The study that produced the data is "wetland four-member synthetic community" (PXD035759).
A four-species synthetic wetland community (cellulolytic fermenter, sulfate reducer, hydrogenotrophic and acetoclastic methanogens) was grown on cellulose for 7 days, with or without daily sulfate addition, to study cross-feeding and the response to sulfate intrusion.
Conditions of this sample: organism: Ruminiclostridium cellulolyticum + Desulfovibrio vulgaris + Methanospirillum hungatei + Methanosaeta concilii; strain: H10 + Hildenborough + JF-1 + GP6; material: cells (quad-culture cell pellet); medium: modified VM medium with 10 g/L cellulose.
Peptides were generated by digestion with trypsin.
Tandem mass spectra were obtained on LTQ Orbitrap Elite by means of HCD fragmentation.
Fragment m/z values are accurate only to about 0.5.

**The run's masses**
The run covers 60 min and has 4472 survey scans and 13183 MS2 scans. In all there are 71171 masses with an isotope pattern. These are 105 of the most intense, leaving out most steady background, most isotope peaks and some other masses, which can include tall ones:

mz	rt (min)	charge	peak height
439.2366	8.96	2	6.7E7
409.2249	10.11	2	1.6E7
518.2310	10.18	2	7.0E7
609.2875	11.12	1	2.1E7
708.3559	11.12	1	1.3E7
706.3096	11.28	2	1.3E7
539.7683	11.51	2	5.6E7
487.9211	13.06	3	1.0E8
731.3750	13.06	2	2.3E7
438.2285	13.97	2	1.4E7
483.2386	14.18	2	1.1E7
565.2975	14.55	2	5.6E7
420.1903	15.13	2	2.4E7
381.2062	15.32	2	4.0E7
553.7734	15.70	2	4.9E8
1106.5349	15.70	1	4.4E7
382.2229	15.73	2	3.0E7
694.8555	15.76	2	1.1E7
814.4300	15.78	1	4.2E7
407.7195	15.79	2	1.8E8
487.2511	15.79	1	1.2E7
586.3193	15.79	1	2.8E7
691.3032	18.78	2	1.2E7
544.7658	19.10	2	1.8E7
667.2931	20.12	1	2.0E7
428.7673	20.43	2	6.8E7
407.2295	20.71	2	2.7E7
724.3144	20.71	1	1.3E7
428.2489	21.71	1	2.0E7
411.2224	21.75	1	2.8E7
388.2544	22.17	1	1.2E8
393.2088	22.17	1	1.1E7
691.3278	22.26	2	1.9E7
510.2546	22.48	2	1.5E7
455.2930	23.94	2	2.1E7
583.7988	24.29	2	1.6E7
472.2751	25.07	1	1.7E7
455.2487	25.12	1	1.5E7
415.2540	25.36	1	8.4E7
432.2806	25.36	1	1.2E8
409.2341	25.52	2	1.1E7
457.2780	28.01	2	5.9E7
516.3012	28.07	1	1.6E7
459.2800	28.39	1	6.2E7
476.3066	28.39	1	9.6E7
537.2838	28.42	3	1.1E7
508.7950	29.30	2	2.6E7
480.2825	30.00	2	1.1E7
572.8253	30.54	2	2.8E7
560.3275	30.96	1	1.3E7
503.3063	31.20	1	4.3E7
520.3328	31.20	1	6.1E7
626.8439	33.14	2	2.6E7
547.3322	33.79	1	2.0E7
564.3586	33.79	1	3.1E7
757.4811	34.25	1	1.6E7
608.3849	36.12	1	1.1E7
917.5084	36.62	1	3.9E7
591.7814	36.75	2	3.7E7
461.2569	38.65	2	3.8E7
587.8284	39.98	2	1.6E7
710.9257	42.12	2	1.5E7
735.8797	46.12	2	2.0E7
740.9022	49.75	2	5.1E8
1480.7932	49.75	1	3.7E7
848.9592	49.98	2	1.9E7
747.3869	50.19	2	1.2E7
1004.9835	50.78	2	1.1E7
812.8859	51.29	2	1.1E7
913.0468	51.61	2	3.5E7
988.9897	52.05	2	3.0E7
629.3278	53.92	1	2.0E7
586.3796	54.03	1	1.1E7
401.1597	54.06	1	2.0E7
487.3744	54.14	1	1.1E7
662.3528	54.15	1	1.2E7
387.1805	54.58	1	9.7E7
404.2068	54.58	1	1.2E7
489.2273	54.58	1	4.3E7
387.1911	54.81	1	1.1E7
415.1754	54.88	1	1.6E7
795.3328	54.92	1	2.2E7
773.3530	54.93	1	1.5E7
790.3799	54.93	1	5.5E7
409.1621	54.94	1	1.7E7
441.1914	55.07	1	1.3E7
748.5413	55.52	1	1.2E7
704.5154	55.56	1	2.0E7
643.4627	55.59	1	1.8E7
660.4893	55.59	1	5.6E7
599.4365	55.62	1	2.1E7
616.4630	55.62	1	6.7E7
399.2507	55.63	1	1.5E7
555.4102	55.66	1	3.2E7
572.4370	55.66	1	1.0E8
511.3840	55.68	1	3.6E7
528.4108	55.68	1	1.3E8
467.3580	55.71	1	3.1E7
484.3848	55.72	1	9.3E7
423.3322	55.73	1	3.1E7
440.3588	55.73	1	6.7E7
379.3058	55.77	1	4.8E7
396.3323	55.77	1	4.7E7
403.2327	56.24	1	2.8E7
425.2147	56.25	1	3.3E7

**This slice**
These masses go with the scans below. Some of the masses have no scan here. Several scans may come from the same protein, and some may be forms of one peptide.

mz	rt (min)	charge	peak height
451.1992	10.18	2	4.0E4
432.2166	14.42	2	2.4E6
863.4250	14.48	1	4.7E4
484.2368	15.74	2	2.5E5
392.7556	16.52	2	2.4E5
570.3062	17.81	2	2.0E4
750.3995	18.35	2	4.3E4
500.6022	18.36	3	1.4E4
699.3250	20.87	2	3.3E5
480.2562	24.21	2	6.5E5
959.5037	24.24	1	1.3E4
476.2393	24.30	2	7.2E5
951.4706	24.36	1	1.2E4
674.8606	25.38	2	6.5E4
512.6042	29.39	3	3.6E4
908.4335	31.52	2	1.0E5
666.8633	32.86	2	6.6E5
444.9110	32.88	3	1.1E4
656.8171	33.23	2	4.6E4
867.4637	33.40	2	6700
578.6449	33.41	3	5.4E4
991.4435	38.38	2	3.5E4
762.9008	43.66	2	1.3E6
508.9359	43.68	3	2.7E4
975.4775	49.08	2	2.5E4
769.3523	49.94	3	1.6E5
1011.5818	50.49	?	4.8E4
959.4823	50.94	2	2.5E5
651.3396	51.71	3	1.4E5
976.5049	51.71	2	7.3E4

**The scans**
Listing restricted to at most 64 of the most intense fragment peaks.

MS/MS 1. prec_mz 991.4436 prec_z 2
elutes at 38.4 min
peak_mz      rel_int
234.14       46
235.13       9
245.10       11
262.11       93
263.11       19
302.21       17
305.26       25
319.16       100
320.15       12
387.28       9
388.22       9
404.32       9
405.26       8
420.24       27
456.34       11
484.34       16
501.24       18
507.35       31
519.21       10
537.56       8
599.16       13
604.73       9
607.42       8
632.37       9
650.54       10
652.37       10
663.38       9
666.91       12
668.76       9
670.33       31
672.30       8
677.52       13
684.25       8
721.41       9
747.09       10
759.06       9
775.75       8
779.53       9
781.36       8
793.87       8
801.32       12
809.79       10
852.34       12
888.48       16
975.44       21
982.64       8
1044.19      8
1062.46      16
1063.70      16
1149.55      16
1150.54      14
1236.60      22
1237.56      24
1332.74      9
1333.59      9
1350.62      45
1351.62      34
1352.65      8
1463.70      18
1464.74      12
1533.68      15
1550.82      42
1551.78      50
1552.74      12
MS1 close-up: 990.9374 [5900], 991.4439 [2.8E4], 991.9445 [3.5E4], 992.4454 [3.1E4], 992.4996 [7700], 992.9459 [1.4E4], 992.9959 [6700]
Peptide candidates:
  NFGISLNSSSSSMYSN[+0.9840]GTK (prob. 98%)
Source protein: NLP/P60 protein (Ccel_1956, B8I3G1)
Peak labels:
- y3, 305.26
- y4, 420.24
- y5, 507.35
- y6, 670.33
- y7, 801.32
- y8, 888.48
- y9, 975.44
- y10, 1062.46
- y11, 1149.55
- y12, 1236.60
- y13, 1350.62
- y14, 1463.70
- y15, 1550.82
- b2, 262.11
- b3, 319.16
- b5, 519.21
- b6, 632.37
- y6-18, 652.37
- y15-17, 1533.68
- b2-17, 245.10
- b3-17, 302.21
- b5-18, 501.24
- a2, 234.14
- a4, 404.32
- precursor-18(2+), 982.64
- y11 13C, 1150.54
- y13 13C, 1351.62
- y14 13C, 1464.74

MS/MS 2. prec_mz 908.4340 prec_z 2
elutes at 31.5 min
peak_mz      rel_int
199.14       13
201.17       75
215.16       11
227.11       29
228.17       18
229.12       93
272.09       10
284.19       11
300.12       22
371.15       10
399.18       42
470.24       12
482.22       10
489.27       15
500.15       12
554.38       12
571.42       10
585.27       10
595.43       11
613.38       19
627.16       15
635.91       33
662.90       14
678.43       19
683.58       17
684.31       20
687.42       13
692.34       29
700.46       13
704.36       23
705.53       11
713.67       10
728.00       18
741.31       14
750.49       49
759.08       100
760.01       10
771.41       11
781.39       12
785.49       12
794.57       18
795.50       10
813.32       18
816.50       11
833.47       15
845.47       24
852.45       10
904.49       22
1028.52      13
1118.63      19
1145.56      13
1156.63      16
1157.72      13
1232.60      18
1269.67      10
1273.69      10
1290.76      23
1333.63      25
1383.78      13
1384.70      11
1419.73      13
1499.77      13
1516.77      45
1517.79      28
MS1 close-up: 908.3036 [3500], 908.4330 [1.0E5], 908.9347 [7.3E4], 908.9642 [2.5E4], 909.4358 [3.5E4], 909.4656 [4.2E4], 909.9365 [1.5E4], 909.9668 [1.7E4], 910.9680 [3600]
Peptide candidates:
  DIAPEGDTLAETNKNLD (prob. 99%)
Source protein: Xylose isomerase (xylA, B8I1T2)
Peak labels:
- y4, 489.27
- y6, 704.36
- y7, 833.47
- y8, 904.49
- y10, 1118.63
- y12, 1290.76
- y13, 1419.73
- y14, 1516.77
- y14(2+), 759.08
- y15(2+), 794.57
- b2, 229.12
- b3, 300.12
- y6-17, 687.42
- y7-17, 816.50
- y14-17, 1499.77
- b8-18, 781.39
- a2, 201.17
- a8, 771.41
- b15(2+) or y15-18(2+), 785.49
- y6 13C, 705.53
- y14 13C, 1517.79

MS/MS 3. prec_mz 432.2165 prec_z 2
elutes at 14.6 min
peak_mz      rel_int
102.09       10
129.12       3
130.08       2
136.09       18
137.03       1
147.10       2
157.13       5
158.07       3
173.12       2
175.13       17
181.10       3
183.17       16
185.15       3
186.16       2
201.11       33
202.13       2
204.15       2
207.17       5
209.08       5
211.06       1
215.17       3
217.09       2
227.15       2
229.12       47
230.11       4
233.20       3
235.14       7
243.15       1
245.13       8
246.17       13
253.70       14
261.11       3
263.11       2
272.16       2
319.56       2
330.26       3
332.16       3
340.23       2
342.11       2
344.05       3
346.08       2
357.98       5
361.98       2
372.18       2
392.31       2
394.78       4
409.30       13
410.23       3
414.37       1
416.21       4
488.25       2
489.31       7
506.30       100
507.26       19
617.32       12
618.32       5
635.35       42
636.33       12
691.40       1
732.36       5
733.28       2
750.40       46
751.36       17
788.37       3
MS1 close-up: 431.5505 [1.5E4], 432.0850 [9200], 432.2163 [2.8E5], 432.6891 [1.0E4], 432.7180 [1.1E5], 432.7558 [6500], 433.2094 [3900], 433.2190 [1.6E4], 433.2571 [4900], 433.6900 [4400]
Peptide candidates:
  LDEPYAR (prob. 99%)
Source protein: Signal peptidase I (Ccel_0715, B8I7T7)
Peak labels:
- y1, 175.13
- y2, 246.17
- y3, 409.30
- y4, 506.30
- y4(2+), 253.70
- y5, 635.35
- y6, 750.40
- b2, 229.12
- y1-18, 157.13
- y3-17, 392.31
- y4-17, 489.31
- y5-18, 617.32
- y6-18, 732.36
- a2, 201.11
- a3, 330.26
- imm(Y), 136.09
- y3 13C, 410.23
- y4 13C, 507.26
- y5 13C, 636.33
- y6 13C, 751.36

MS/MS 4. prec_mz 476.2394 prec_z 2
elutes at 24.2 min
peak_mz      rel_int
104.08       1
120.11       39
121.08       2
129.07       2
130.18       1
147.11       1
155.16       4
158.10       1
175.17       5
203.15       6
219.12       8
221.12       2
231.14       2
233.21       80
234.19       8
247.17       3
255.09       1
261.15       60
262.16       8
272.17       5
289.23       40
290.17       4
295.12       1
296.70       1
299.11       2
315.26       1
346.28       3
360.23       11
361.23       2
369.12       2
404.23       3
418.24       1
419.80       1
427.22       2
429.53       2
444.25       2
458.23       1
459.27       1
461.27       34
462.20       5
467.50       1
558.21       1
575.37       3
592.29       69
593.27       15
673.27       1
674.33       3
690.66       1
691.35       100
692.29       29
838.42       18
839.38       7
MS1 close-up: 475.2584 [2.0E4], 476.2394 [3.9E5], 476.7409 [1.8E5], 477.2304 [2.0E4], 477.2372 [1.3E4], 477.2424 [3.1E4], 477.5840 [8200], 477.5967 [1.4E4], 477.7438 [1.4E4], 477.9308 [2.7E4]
Peptide candidates:
  LFVMGDNR (prob. 99%)
Source protein: Signal peptidase I (Ccel_0715, B8I7T7)
Peak labels:
- y1, 175.17
- y2, 289.23
- y3, 404.23
- y4, 461.27
- y5, 592.29
- y6, 691.35
- y6(2+), 346.28
- y7, 838.42
- b2, 261.15
- b3, 360.23
- y2-17, 272.17
- y4-17, 444.25
- y5-17, 575.37
- y6-17, 674.33
- a2, 233.21
- imm(F), 120.11
- b3 13C, 361.23
- y4 13C, 462.20
- y5 13C, 593.27
- y6 13C, 692.29
- y7 13C, 839.38

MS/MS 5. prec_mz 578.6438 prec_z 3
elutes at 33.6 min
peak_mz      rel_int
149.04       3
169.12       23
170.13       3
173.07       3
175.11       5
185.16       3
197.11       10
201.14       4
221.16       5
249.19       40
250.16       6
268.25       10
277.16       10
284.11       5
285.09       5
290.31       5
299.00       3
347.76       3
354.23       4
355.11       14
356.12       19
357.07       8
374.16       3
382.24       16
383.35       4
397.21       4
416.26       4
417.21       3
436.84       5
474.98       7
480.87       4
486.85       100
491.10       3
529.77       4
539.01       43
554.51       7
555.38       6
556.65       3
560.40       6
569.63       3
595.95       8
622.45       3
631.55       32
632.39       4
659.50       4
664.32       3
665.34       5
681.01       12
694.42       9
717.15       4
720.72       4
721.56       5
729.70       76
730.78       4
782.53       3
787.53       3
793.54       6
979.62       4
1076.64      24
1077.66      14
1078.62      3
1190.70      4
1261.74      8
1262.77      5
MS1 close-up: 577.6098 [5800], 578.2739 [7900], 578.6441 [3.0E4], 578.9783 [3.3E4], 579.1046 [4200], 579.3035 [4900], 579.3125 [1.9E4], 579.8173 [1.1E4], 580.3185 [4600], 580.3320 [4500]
Peptide candidates:
  YLPVANPGEVDYIKR (prob. 99%)
Source protein: Signal peptidase I (Ccel_0715, B8I7T7)
Peak labels:
- y1, 175.11
- y3, 416.26
- y4(2+), 290.31
- y5, 694.42
- y5(2+), 347.76
- y6, 793.54
- y8, 979.62
- y9, 1076.64
- y9(2+), 539.01
- y10, 1190.70
- y10(2+), 595.95
- y11, 1261.74
- y11(2+), 631.55
- y12(2+), 681.01
- y13(2+), 729.70
- y13(3+), 486.85
- b2, 277.16
- b3, 374.16
- b3-18, 356.12
- a2, 249.19
- y9 13C, 1077.66
- y11 13C, 1262.77

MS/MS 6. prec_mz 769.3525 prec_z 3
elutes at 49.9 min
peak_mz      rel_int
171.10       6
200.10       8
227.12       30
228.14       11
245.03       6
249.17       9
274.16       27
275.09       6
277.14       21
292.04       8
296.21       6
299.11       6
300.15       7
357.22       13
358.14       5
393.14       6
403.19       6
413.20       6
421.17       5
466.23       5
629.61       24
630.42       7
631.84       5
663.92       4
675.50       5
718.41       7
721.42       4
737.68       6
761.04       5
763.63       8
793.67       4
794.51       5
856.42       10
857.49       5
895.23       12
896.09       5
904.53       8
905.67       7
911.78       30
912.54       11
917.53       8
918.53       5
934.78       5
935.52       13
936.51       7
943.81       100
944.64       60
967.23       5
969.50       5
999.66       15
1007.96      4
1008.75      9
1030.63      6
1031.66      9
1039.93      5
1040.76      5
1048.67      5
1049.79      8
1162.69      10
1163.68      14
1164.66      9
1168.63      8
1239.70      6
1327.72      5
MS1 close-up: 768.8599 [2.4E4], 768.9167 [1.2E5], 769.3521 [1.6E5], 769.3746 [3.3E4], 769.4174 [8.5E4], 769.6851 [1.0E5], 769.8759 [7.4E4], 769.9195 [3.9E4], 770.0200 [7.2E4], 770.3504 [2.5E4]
Peptide candidates:
  GSFEPSDLFYGHIAGM[+15.9949]DTFAK (prob. 99%)
Source protein: Xylose isomerase (xylA, B8I1T2)
Peak labels:
- y4, 466.23
- y8, 856.42
- y9, 969.50
- y11, 1163.68
- y12(2+), 663.92
- y13(2+), 737.68
- y16(2+), 895.23
- y17(2+), 943.81
- y17(3+), 629.61
- y18(2+), 1007.96
- b3, 292.04
- b4, 421.17
- y2-18, 200.10
- b3-18, 274.16
- b4-18, 403.19
- b17-18(2+), 911.78
- precursor-18(3+), 763.63
- y8 13C, 857.49
- y11 13C, 1164.66

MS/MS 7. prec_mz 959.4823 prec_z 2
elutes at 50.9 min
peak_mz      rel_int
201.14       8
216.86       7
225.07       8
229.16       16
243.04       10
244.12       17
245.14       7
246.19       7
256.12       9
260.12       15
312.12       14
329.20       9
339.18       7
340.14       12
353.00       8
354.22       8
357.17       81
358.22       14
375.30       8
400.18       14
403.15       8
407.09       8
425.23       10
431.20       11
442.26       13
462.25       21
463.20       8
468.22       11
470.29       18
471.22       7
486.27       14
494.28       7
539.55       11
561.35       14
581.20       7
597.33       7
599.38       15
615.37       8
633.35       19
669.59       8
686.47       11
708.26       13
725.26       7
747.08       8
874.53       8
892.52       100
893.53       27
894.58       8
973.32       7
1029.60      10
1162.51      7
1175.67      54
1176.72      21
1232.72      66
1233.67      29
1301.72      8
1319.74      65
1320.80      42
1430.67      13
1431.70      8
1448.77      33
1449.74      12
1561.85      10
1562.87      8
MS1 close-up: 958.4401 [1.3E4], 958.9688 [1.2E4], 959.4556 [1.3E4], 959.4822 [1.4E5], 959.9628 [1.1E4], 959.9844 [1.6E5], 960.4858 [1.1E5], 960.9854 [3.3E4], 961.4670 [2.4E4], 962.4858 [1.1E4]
Peptide candidates:
  LDQLESGPWPSFVSDIK (prob. 99%)
Source protein: Sulfite reductase, dissimilatory-type subunit alpha (dsvA, P45574, Nitratidesulfovibrio vulgaris)
Peak labels:
- y2, 260.12
- y3, 375.30
- y4, 462.25
- y5, 561.35
- y8, 892.52
- y10, 1175.67
- y11, 1232.72
- y12, 1319.74
- y13, 1448.77
- y14, 1561.85
- b2, 229.16
- b3, 357.17
- b4, 470.29
- b5, 599.38
- b6, 686.47
- y8-18, 874.53
- y12-18, 1301.72
- y13-18, 1430.67
- b3-18, 339.18
- b3-17, 340.14
- b5-18, 581.20
- a2, 201.14
- a3, 329.20
- a4, 442.26
- y4 13C, 463.20
- b4 13C, 471.22
- y8 13C, 893.53
- y10 13C, 1176.72
- y11 13C, 1233.67
- y12 13C, 1320.80
- y13 13C, 1449.74
- y14 13C, 1562.87

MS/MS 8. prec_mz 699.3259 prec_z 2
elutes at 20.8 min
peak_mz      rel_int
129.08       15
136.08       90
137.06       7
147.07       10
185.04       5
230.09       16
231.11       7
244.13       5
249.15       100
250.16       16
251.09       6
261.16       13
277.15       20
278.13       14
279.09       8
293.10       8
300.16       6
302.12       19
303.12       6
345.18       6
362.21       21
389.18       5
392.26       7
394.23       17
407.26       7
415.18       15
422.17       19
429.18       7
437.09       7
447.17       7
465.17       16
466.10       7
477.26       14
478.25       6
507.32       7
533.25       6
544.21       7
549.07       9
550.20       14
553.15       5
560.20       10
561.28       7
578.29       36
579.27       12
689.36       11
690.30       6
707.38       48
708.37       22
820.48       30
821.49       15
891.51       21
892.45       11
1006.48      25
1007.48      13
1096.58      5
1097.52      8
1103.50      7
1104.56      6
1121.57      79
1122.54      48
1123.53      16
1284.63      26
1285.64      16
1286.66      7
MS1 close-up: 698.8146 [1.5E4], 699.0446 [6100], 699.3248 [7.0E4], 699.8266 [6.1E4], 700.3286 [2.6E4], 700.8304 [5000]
Peptide candidates:
  IYDDAIETDTNK (prob. 99%)
Source protein: Radical SAM domain protein (Ccel_0983, B8I985)
Peak labels:
- y1, 147.07
- y2, 261.16
- y3, 362.21
- y4, 477.26
- y6, 707.38
- y7, 820.48
- y8, 891.51
- y9, 1006.48
- y10, 1121.57
- y11, 1284.63
- b2, 277.15
- b3, 392.26
- b4, 507.32
- y1-18, 129.08
- y2-17, 244.13
- y6-18, 689.36
- y10-18, 1103.50
- b5-18, 560.20
- a2, 249.15
- a5, 550.20
- y5 or b5, 578.29
- imm(Y), 136.08
- y6 13C, 708.37
- y7 13C, 821.49
- y8 13C, 892.45
- y9 13C, 1007.48
- y10 13C, 1122.54
- y11 13C, 1285.64

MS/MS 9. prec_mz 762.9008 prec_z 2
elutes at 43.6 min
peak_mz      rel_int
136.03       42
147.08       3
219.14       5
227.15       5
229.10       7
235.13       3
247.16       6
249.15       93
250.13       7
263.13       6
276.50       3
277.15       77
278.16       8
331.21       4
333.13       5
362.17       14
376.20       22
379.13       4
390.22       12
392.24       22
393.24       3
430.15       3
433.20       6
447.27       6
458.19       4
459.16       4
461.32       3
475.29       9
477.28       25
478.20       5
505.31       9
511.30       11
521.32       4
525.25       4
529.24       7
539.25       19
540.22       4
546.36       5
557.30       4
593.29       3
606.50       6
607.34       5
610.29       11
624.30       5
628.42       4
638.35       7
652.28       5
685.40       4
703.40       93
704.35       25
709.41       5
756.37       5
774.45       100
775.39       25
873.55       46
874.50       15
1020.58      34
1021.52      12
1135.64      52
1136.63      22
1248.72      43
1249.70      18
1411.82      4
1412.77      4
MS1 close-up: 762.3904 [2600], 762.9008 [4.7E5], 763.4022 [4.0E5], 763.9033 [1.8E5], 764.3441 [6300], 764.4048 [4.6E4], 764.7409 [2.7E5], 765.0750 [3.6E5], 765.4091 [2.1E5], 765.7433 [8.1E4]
Peptide candidates:
  IYLDFVAPESGSVK (prob. 99%)
Source protein: Carbohydrate-binding, CenC-like protein (Ccel_0881, B8I8M0)
Peak labels:
- y1, 147.08
- y3, 333.13
- y5, 477.28
- y7, 703.40
- y8, 774.45
- y9, 873.55
- y10, 1020.58
- y11, 1135.64
- y12, 1248.72
- y13, 1411.82
- b2, 277.15
- b4, 505.31
- b5, 652.28
- y2-17, 229.10
- y7-18, 685.40
- y8-18, 756.37
- a2, 249.15
- a3, 362.17
- a5, 624.30
- y4 or b3, 390.22
- imm(Y), 136.03
- y5 13C, 478.20
- y7 13C, 704.35
- y8 13C, 775.39
- y9 13C, 874.50
- y10 13C, 1021.52
- y11 13C, 1136.63
- y12 13C, 1249.70
- y13 13C, 1412.77

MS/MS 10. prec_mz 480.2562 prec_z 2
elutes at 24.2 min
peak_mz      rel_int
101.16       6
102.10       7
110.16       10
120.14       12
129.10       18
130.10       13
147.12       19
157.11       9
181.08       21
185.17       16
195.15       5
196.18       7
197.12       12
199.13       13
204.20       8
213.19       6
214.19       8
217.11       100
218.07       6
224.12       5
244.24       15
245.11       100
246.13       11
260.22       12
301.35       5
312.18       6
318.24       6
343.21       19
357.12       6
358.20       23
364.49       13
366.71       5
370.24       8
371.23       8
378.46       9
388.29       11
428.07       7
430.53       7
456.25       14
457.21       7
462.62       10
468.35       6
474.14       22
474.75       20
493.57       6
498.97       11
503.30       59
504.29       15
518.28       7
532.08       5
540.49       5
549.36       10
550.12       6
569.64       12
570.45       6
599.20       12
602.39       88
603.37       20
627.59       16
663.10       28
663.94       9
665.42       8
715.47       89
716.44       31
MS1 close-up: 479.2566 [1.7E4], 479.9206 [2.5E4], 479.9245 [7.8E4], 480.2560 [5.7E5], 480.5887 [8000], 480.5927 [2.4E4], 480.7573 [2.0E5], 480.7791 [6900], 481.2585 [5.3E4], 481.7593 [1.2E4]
Peptide candidates:
  DELVDQIK (prob. 99%)
Source protein: Cell division protein ZapA (Ccel_0545, B8I6N5)
Peak labels:
- y1, 147.12
- y2, 260.22
- y3, 388.29
- y4, 503.30
- y5, 602.39
- y6, 715.47
- b2, 245.11
- b3, 358.20
- y1-18, 129.10
- y3-18, 370.24
- y3-17, 371.23
- a2, 217.11
- y4 13C, 504.29
- y5 13C, 603.37
- y6 13C, 716.44

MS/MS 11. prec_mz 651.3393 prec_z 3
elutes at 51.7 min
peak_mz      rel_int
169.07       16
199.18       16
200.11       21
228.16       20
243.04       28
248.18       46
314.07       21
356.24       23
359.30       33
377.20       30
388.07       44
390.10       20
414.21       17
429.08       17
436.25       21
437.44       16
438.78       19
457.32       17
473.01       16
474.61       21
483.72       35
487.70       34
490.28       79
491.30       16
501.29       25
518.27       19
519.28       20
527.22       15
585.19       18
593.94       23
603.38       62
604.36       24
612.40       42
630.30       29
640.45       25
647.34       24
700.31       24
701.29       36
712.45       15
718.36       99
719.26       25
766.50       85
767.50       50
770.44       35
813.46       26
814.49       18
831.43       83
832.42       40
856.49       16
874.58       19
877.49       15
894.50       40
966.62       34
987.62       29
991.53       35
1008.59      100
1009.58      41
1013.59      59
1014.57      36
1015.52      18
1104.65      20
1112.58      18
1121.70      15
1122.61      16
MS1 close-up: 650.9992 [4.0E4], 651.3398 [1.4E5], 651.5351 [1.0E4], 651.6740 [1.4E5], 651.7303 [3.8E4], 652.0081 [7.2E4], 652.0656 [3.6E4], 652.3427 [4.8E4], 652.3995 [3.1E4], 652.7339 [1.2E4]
Peptide candidates:
  QEM[+15.9949]LEALLNQYILETK (prob. 99%)
Source protein: Xylose isomerase (xylA, B8I1T2)
Peak labels:
- y2, 248.18
- y3, 377.20
- y4, 490.28
- y5, 603.38
- y6, 766.50
- y7, 894.50
- y8, 1008.59
- y9, 1121.70
- b4, 518.27
- b5, 647.34
- b6, 718.36
- b7, 831.43
- b8(2+), 473.01
- b10(2+), 593.94
- y7-17, 877.49
- y9-17, 1104.65
- b4-17, 501.29
- b5-17, 630.30
- b6-18, 700.31
- b6-17, 701.29
- b7-18, 813.46
- y4 13C, 491.30
- y5 13C, 604.36
- b6 13C, 719.26
- y6 13C, 767.50
- b7 13C, 832.42
- y8 13C, 1009.58

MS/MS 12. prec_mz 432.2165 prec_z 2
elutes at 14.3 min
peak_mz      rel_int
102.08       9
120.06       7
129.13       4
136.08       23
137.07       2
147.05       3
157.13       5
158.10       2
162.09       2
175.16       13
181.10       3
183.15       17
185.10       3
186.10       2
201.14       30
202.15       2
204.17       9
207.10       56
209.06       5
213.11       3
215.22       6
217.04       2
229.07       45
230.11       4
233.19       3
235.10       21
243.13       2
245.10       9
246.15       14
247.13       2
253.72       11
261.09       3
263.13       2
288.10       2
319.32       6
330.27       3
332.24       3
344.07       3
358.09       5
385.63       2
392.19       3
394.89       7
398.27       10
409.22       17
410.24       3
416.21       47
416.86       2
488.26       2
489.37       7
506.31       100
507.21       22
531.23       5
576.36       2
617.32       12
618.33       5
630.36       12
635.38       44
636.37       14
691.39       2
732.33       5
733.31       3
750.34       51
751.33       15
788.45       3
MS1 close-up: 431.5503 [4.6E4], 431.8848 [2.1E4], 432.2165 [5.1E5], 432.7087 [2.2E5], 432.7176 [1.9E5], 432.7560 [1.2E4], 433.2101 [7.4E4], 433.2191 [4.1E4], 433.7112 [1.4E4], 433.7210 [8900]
Same precursor as scan 3 and at about the same time. Recurring here: scan 3's b2, y1, y2, y3, y4, y4(2+), y5 and y6.
Peptide candidates:
  LDEPYAR (prob. 99%)
Source protein: Signal peptidase I (Ccel_0715, B8I7T7)
Peak labels:
- y1, 175.16
- y2, 246.15
- y3, 409.22
- y4, 506.31
- y4(2+), 253.72
- y5, 635.38
- y6, 750.34
- b2, 229.07
- b3, 358.09
- y1-18, 157.13
- y3-17, 392.19
- y4-18, 488.26
- y5-18, 617.32
- y6-18, 732.33
- a2, 201.14
- imm(Y), 136.08
- y3 13C, 410.24
- y4 13C, 507.21
- y5 13C, 636.37
- y6 13C, 751.33

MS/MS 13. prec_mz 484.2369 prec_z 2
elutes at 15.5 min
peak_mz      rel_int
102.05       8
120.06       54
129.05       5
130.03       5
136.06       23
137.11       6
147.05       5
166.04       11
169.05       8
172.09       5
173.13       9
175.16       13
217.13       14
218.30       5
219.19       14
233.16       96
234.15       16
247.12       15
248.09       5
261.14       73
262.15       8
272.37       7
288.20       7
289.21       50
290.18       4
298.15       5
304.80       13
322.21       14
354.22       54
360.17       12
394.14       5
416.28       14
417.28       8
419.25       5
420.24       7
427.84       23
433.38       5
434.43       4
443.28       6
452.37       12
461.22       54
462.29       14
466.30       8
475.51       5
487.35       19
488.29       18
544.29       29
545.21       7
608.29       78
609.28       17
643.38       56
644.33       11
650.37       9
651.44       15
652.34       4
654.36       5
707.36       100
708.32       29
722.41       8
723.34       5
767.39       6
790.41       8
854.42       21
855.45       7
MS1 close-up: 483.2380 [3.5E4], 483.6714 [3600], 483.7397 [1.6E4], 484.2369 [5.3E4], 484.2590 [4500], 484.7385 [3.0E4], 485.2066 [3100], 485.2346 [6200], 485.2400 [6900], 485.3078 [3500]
Relative to scan 4, this peptide measures about 16.00 Da heavier. Recurring here: scan 4's b2, b3, y1, y2 and y4. Shifted by that mass, divided by the ion's charge: scan 4's y5 to 608.29, y6 to 707.36, y6(2+) to 354.22, y7 to 854.42.
Peptide candidates:
  LFVM[+15.9949]GDNR (prob. 99%)
Source protein: Signal peptidase I (Ccel_0715, B8I7T7)
Peak labels:
- y1, 175.16
- y2, 289.21
- y4, 461.22
- y5, 608.29
- y5(2+), 304.80
- y6, 707.36
- y6(2+), 354.22
- y7, 854.42
- y7(2+), 427.84
- b2, 261.14
- b3, 360.17
- y4-18, 443.28
- a2, 233.16
- imm(F), 120.06
- y4 13C, 462.29
- y5 13C, 609.28
- y6 13C, 708.32
- y7 13C, 855.45

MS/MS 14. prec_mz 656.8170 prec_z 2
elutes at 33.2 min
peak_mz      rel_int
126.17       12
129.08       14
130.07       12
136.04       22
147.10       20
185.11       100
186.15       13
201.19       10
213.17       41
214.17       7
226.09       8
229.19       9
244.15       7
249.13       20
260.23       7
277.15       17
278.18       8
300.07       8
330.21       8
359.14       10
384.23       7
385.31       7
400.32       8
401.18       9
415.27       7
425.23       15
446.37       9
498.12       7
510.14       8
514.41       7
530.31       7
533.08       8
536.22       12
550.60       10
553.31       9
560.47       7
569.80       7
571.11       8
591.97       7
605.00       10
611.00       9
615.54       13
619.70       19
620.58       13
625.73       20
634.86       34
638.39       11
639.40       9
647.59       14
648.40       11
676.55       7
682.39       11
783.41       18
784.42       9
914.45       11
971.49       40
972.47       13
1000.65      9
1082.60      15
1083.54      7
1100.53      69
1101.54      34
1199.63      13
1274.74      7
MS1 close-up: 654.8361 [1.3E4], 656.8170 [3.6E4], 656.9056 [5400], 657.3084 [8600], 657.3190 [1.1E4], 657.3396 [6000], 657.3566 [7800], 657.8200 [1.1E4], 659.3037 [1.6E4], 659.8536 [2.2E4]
Peptide candidates:
  IVEGMTEQFMK (prob. 99%)
Source protein: ABC transporter, periplasmic substrate-binding protein (DVU_3162, Q725I7, Nitratidesulfovibrio vulgaris)
Peak labels:
- y1, 147.10
- y2, 278.18
- y3, 425.23
- y4, 553.31
- y5, 682.39
- y6, 783.41
- y7, 914.45
- y8, 971.49
- y9, 1100.53
- y10, 1199.63
- b2, 213.17
- b5, 530.31
- y1-18, 129.08
- y2-18, 260.23
- y4-17, 536.22
- a2, 185.11
- y6 13C, 784.42
- y8 13C, 972.47
- y9 13C, 1101.54

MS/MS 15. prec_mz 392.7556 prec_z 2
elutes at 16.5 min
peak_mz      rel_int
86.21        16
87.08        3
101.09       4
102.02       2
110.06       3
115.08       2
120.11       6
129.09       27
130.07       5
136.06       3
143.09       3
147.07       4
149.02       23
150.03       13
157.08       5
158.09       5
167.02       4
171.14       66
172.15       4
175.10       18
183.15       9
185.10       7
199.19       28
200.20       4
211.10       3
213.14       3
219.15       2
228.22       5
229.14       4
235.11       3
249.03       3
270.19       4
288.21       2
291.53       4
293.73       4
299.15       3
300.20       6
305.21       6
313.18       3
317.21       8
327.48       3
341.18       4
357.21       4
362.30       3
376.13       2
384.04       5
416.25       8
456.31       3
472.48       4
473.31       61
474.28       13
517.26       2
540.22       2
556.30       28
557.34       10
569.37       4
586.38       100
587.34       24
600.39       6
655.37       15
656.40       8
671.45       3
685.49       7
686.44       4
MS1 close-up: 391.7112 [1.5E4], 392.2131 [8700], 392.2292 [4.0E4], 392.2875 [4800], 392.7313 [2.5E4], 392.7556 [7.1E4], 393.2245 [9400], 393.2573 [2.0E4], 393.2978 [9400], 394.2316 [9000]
Peptide candidates:
  VVIGVAAR (prob. 99%)
Source protein: Glycerate kinase (Ccel_2611, B8I6U7)
Peak labels:
- y1, 175.10
- y3, 317.21
- y4, 416.25
- y5, 473.31
- y6, 586.38
- y7, 685.49
- b2, 199.19
- y1-18, 157.08
- y3-18, 299.15
- y3-17, 300.20
- y5-17, 456.31
- y6-17, 569.37
- a2, 171.14
- imm(L/I), 86.21
- y5 13C, 474.28
- y6 13C, 587.34
- y7 13C, 686.44

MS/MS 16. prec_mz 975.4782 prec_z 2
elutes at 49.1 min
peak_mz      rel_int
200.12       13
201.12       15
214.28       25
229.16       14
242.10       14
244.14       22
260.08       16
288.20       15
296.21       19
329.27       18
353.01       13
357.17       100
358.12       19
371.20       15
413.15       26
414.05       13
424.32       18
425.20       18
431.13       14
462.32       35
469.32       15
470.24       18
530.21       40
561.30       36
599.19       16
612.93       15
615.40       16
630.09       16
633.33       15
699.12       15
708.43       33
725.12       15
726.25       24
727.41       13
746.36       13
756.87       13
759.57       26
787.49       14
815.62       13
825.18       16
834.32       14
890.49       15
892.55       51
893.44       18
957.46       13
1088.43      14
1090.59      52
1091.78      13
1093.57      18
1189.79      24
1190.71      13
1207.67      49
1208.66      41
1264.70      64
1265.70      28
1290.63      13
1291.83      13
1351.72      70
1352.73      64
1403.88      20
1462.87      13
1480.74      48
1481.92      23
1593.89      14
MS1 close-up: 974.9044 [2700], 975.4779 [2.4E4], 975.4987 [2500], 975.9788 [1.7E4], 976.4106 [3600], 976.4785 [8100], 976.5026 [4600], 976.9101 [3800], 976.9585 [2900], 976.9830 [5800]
Compared with scan 7, the neutral mass is about 31.99 Da heavier. Recurring here: that scan's b2, b3, b4, y4, y5 and y8. Shifted by that mass: that scan's y10 to 1207.67, y11 to 1264.70, y12 to 1351.72, y13 to 1480.74, y14 to 1593.89.
Peptide candidates:
  LDQLESGPW[+31.9898]PSFVSDIK (prob. 90%)
Source protein: Sulfite reductase, dissimilatory-type subunit alpha (dsvA, P45574, Nitratidesulfovibrio vulgaris)
Peak labels:
- y4, 462.32
- y5, 561.30
- y6, 708.43
- y8, 892.55
- y10, 1207.67
- y11, 1264.70
- y12, 1351.72
- y13, 1480.74
- y14, 1593.89
- b2, 229.16
- b3, 357.17
- b4, 470.24
- y9-17, 1093.57
- a2, 201.12
- a3, 329.27
- b3 13C, 358.12
- y8 13C, 893.44
- y10 13C, 1208.66
- y11 13C, 1265.70
- y12 13C, 1352.73
- y13 13C, 1481.92

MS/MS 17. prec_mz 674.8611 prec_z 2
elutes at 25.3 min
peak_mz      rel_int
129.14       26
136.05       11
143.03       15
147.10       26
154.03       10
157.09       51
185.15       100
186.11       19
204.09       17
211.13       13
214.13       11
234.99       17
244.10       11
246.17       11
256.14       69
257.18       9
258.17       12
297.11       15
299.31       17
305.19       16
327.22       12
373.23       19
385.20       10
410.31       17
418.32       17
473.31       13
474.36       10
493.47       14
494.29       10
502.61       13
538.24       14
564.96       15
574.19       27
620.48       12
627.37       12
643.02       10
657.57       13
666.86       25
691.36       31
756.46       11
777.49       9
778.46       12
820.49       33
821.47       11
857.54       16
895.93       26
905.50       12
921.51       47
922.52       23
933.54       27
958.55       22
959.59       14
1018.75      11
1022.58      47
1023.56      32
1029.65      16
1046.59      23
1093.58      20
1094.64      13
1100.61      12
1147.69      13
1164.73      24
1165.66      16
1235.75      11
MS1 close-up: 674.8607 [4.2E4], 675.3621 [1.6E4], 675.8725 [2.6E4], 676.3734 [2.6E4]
Peptide candidates:
  IAAATTEAM[+15.9949]NLVK (prob. 99%)
Source protein: V-type ATP synthase subunit H (atpH, F4BZ08, Methanothrix soehngenii)
Peak labels:
- y1, 147.10
- y2, 246.17
- y4, 473.31
- y5, 620.48
- y6, 691.36
- y7, 820.49
- y8, 921.51
- y9, 1022.58
- y10, 1093.58
- y11, 1164.73
- y12, 1235.75
- b2, 185.15
- b3, 256.14
- b4, 327.22
- y1-18, 129.14
- b5-18, 410.31
- a2, 157.09
- a4, 299.31
- y7 13C, 821.47
- y8 13C, 922.52
- y9 13C, 1023.56
- y10 13C, 1094.64
- y11 13C, 1165.66

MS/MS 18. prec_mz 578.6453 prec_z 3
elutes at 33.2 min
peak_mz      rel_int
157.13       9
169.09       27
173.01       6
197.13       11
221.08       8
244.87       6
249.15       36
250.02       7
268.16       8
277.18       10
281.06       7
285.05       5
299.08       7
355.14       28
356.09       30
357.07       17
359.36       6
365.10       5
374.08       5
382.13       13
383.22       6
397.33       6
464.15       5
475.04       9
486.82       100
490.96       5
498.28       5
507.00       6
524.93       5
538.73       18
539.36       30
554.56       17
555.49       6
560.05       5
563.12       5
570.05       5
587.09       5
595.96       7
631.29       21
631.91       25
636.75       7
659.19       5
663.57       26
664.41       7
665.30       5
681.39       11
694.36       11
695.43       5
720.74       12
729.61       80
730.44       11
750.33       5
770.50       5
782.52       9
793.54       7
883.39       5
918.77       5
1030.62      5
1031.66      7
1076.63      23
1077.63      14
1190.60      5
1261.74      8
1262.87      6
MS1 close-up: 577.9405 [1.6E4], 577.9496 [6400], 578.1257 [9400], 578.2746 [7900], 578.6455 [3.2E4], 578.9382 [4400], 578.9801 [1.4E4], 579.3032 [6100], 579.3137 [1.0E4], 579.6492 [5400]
The same precursor as scan 5 and at about the same time. Recurring here: scan 5's y9, y9(2+), y10, y10(2+), y11, y11(2+), y13(2+) and y13(3+).
Peptide candidates:
  YLPVANPGEVDYIKR (prob. 99%)
Source protein: Signal peptidase I (Ccel_0715, B8I7T7)
Peak labels:
- y5, 694.36
- y6, 793.54
- y9, 1076.63
- y9(2+), 538.73
- y10, 1190.60
- y10(2+), 595.96
- y11, 1261.74
- y11(2+), 631.29
- y13(2+), 729.61
- y13(3+), 486.82
- b2, 277.18
- b3, 374.08
- y1-18, 157.13
- b3-18, 356.09
- a2, 249.15
- y13-18(2+) or y13-17(2+), 720.74
- y5 13C, 695.43
- y9 13C, 1077.63
- y11 13C, 1262.87

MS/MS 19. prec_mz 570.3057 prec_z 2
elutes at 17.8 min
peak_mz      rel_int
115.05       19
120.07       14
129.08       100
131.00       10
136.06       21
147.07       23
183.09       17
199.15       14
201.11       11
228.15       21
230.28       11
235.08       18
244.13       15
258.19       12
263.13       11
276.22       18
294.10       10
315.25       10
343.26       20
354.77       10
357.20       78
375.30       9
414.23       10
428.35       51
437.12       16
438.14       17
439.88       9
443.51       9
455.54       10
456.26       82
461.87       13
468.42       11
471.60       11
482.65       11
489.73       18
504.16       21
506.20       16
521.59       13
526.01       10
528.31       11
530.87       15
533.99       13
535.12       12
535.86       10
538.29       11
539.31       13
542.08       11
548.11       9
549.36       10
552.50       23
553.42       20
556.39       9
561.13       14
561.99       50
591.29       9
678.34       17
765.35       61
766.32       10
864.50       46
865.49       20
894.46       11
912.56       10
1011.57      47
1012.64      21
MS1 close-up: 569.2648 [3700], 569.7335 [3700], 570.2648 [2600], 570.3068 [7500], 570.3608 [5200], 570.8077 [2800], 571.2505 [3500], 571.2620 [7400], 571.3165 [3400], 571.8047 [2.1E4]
Peptide candidates:
  KFVSSAANSTK (prob. 99%)
Source protein: NLP/P60 protein (Ccel_1956, B8I3G1)
Peak labels:
- y1, 147.07
- y6, 591.29
- y7, 678.34
- y8, 765.35
- y9, 864.50
- y10, 1011.57
- b2, 276.22
- b3, 375.30
- b5, 549.36
- y1-18, 129.08
- b2-18, 258.19
- b3-18, 357.20
- imm(F), 120.07
- y8 13C, 766.32
- y9 13C, 865.49
- y10 13C, 1012.64

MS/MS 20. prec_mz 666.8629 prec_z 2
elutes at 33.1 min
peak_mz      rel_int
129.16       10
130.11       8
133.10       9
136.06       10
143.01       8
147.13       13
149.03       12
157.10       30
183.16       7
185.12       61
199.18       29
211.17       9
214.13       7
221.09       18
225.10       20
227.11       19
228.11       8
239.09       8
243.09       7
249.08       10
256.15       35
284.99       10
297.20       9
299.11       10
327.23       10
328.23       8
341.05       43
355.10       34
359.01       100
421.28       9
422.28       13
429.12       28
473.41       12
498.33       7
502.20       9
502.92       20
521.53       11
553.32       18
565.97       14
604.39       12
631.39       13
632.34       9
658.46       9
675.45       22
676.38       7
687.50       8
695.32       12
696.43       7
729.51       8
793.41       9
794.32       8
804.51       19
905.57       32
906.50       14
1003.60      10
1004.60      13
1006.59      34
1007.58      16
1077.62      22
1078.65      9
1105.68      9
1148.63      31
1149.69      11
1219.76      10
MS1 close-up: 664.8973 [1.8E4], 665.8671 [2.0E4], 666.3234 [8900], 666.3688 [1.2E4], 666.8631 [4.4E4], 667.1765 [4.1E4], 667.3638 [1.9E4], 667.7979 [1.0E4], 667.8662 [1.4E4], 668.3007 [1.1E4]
Compared with scan 17, this peptide measures about 16.00 Da lighter. Recurring here: scan 17's b2, b3, b4, y1 and y4. Shifted by that mass: scan 17's y5 to 604.39, y6 to 675.45, y7 to 804.51, y8 to 905.57, y9 to 1006.59.
Peptide candidates:
  IAAATTEAMNLVK (prob. 99%)
Source protein: V-type ATP synthase subunit H (atpH, F4BZ08, Methanothrix soehngenii)
Peak labels:
- y1, 147.13
- y4, 473.41
- y5, 604.39
- y6, 675.45
- y7, 804.51
- y8, 905.57
- y9, 1006.59
- y10, 1077.62
- y11, 1148.63
- y12, 1219.76
- b2, 185.12
- b3, 256.15
- b4, 327.23
- b8, 729.51
- y1-18, 129.16
- a2, 157.10
- y6 13C, 676.38
- y8 13C, 906.50
- y9 13C, 1007.58
- y10 13C, 1078.65
- y11 13C, 1149.69

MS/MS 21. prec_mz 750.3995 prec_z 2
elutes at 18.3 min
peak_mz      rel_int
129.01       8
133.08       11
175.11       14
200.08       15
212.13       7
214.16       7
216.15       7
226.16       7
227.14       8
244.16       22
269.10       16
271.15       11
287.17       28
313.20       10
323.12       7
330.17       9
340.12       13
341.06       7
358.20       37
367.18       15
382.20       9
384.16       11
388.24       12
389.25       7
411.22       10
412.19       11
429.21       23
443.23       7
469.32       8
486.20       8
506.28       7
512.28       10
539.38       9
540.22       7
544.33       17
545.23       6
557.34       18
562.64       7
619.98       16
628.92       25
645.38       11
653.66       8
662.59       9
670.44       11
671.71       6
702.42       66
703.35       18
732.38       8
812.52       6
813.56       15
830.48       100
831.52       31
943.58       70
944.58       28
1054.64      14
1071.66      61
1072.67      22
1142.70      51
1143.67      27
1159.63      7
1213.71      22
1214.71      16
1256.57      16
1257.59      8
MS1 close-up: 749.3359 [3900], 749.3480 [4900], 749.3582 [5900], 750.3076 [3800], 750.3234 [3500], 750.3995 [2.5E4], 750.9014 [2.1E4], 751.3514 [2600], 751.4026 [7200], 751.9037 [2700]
Peptide candidates:
  ASQAAQIQGTGVNVR (prob. 99%)
Source protein: NLP/P60 protein (Ccel_1956, B8I3G1)
Peak labels:
- y1, 175.11
- y3, 388.24
- y5, 544.33
- y6, 645.38
- y7, 702.42
- y8, 830.48
- y9, 943.58
- y10, 1071.66
- y11, 1142.70
- y12, 1213.71
- b3, 287.17
- b4, 358.20
- b5, 429.21
- b6, 557.34
- b7, 670.44
- y4-18, 469.32
- y8-18, 812.52
- y10-17, 1054.64
- b3-18, 269.10
- b4-18, 340.12
- b5-18, 411.22
- b5-17, 412.19
- b6-18, 539.38
- a4, 330.17
- y5 13C, 545.23
- y7 13C, 703.35
- y8 13C, 831.52
- y9 13C, 944.58
- y10 13C, 1072.67
- y11 13C, 1143.67
- y12 13C, 1214.71

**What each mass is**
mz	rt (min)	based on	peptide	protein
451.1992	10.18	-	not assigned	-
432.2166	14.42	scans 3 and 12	LDEPYAR	Signal peptidase I (B8I7T7)
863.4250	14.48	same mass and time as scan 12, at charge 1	LDEPYAR	Signal peptidase I (B8I7T7)
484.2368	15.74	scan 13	LFVM[+15.9949]GDNR	Signal peptidase I (B8I7T7)
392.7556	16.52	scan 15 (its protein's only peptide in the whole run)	VVIGVAAR	Glycerate kinase (B8I6U7) (rests on one peptide)
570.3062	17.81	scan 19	KFVSSAANSTK	NLP/P60 protein (B8I3G1)
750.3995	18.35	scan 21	ASQAAQIQGTGVNVR	NLP/P60 protein (B8I3G1)
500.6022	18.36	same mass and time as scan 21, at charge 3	ASQAAQIQGTGVNVR	NLP/P60 protein (B8I3G1)
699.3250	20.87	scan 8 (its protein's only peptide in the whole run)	IYDDAIETDTNK	Radical SAM domain protein (B8I985) (rests on one peptide)
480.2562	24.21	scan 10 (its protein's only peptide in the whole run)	DELVDQIK	Cell division protein ZapA (B8I6N5) (rests on one peptide)
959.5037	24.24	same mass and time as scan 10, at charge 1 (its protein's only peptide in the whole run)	DELVDQIK	Cell division protein ZapA (B8I6N5) (rests on one peptide)
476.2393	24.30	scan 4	LFVMGDNR	Signal peptidase I (B8I7T7)
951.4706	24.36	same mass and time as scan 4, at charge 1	LFVMGDNR	Signal peptidase I (B8I7T7)
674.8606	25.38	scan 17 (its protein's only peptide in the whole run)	IAAATTEAM[+15.9949]NLVK	atpH (rests on one peptide)
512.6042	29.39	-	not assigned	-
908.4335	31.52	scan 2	DIAPEGDTLAETNKNLD	xylA
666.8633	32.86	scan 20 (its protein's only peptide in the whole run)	IAAATTEAMNLVK	atpH (rests on one peptide)
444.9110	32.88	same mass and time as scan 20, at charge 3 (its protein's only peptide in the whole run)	IAAATTEAMNLVK	atpH (rests on one peptide)
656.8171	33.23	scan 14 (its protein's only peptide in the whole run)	IVEGMTEQFMK	ABC transporter, periplasmic substrate-binding protein (Q725I7) (rests on one peptide)
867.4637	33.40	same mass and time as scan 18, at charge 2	YLPVANPGEVDYIKR	Signal peptidase I (B8I7T7)
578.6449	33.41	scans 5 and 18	YLPVANPGEVDYIKR	Signal peptidase I (B8I7T7)
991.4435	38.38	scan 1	NFGISLNSSSSSMYSN[+0.9840]GTK	NLP/P60 protein (B8I3G1)
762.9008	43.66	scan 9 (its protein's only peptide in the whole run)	IYLDFVAPESGSVK	Carbohydrate-binding, CenC-like protein (B8I8M0) (rests on one peptide)
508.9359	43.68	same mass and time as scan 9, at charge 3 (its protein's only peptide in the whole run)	IYLDFVAPESGSVK	Carbohydrate-binding, CenC-like protein (B8I8M0) (rests on one peptide)
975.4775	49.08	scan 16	LDQLESGPW[+31.9898]PSFVSDIK	dsvA
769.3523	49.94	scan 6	GSFEPSDLFYGHIAGM[+15.9949]DTFAK	xylA
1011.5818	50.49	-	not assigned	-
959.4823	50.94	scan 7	LDQLESGPWPSFVSDIK	dsvA
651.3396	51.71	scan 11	QEM[+15.9949]LEALLNQYILETK	xylA
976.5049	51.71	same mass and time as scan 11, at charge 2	QEM[+15.9949]LEALLNQYILETK	xylA

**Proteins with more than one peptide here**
- Scans 1, 19 and 21: 3 peptides of NLP/P60 protein (Ccel_1956, B8I3G1). These scans cover residues 28-42, 146-156 and 212-230 of its 296 residues.
- Scans 2, 6 and 11: 3 peptides of Xylose isomerase (xylA, B8I1T2). These scans cover residues 104-120, 345-365 and 424-439 of its 439 residues.
- Scans 3, 4, 5, 12, 13 and 18: 3 peptides of Signal peptidase I (Ccel_0715, B8I7T7). These scans cover residues 123-137, 166-172 and 191-198 of its 233 residues.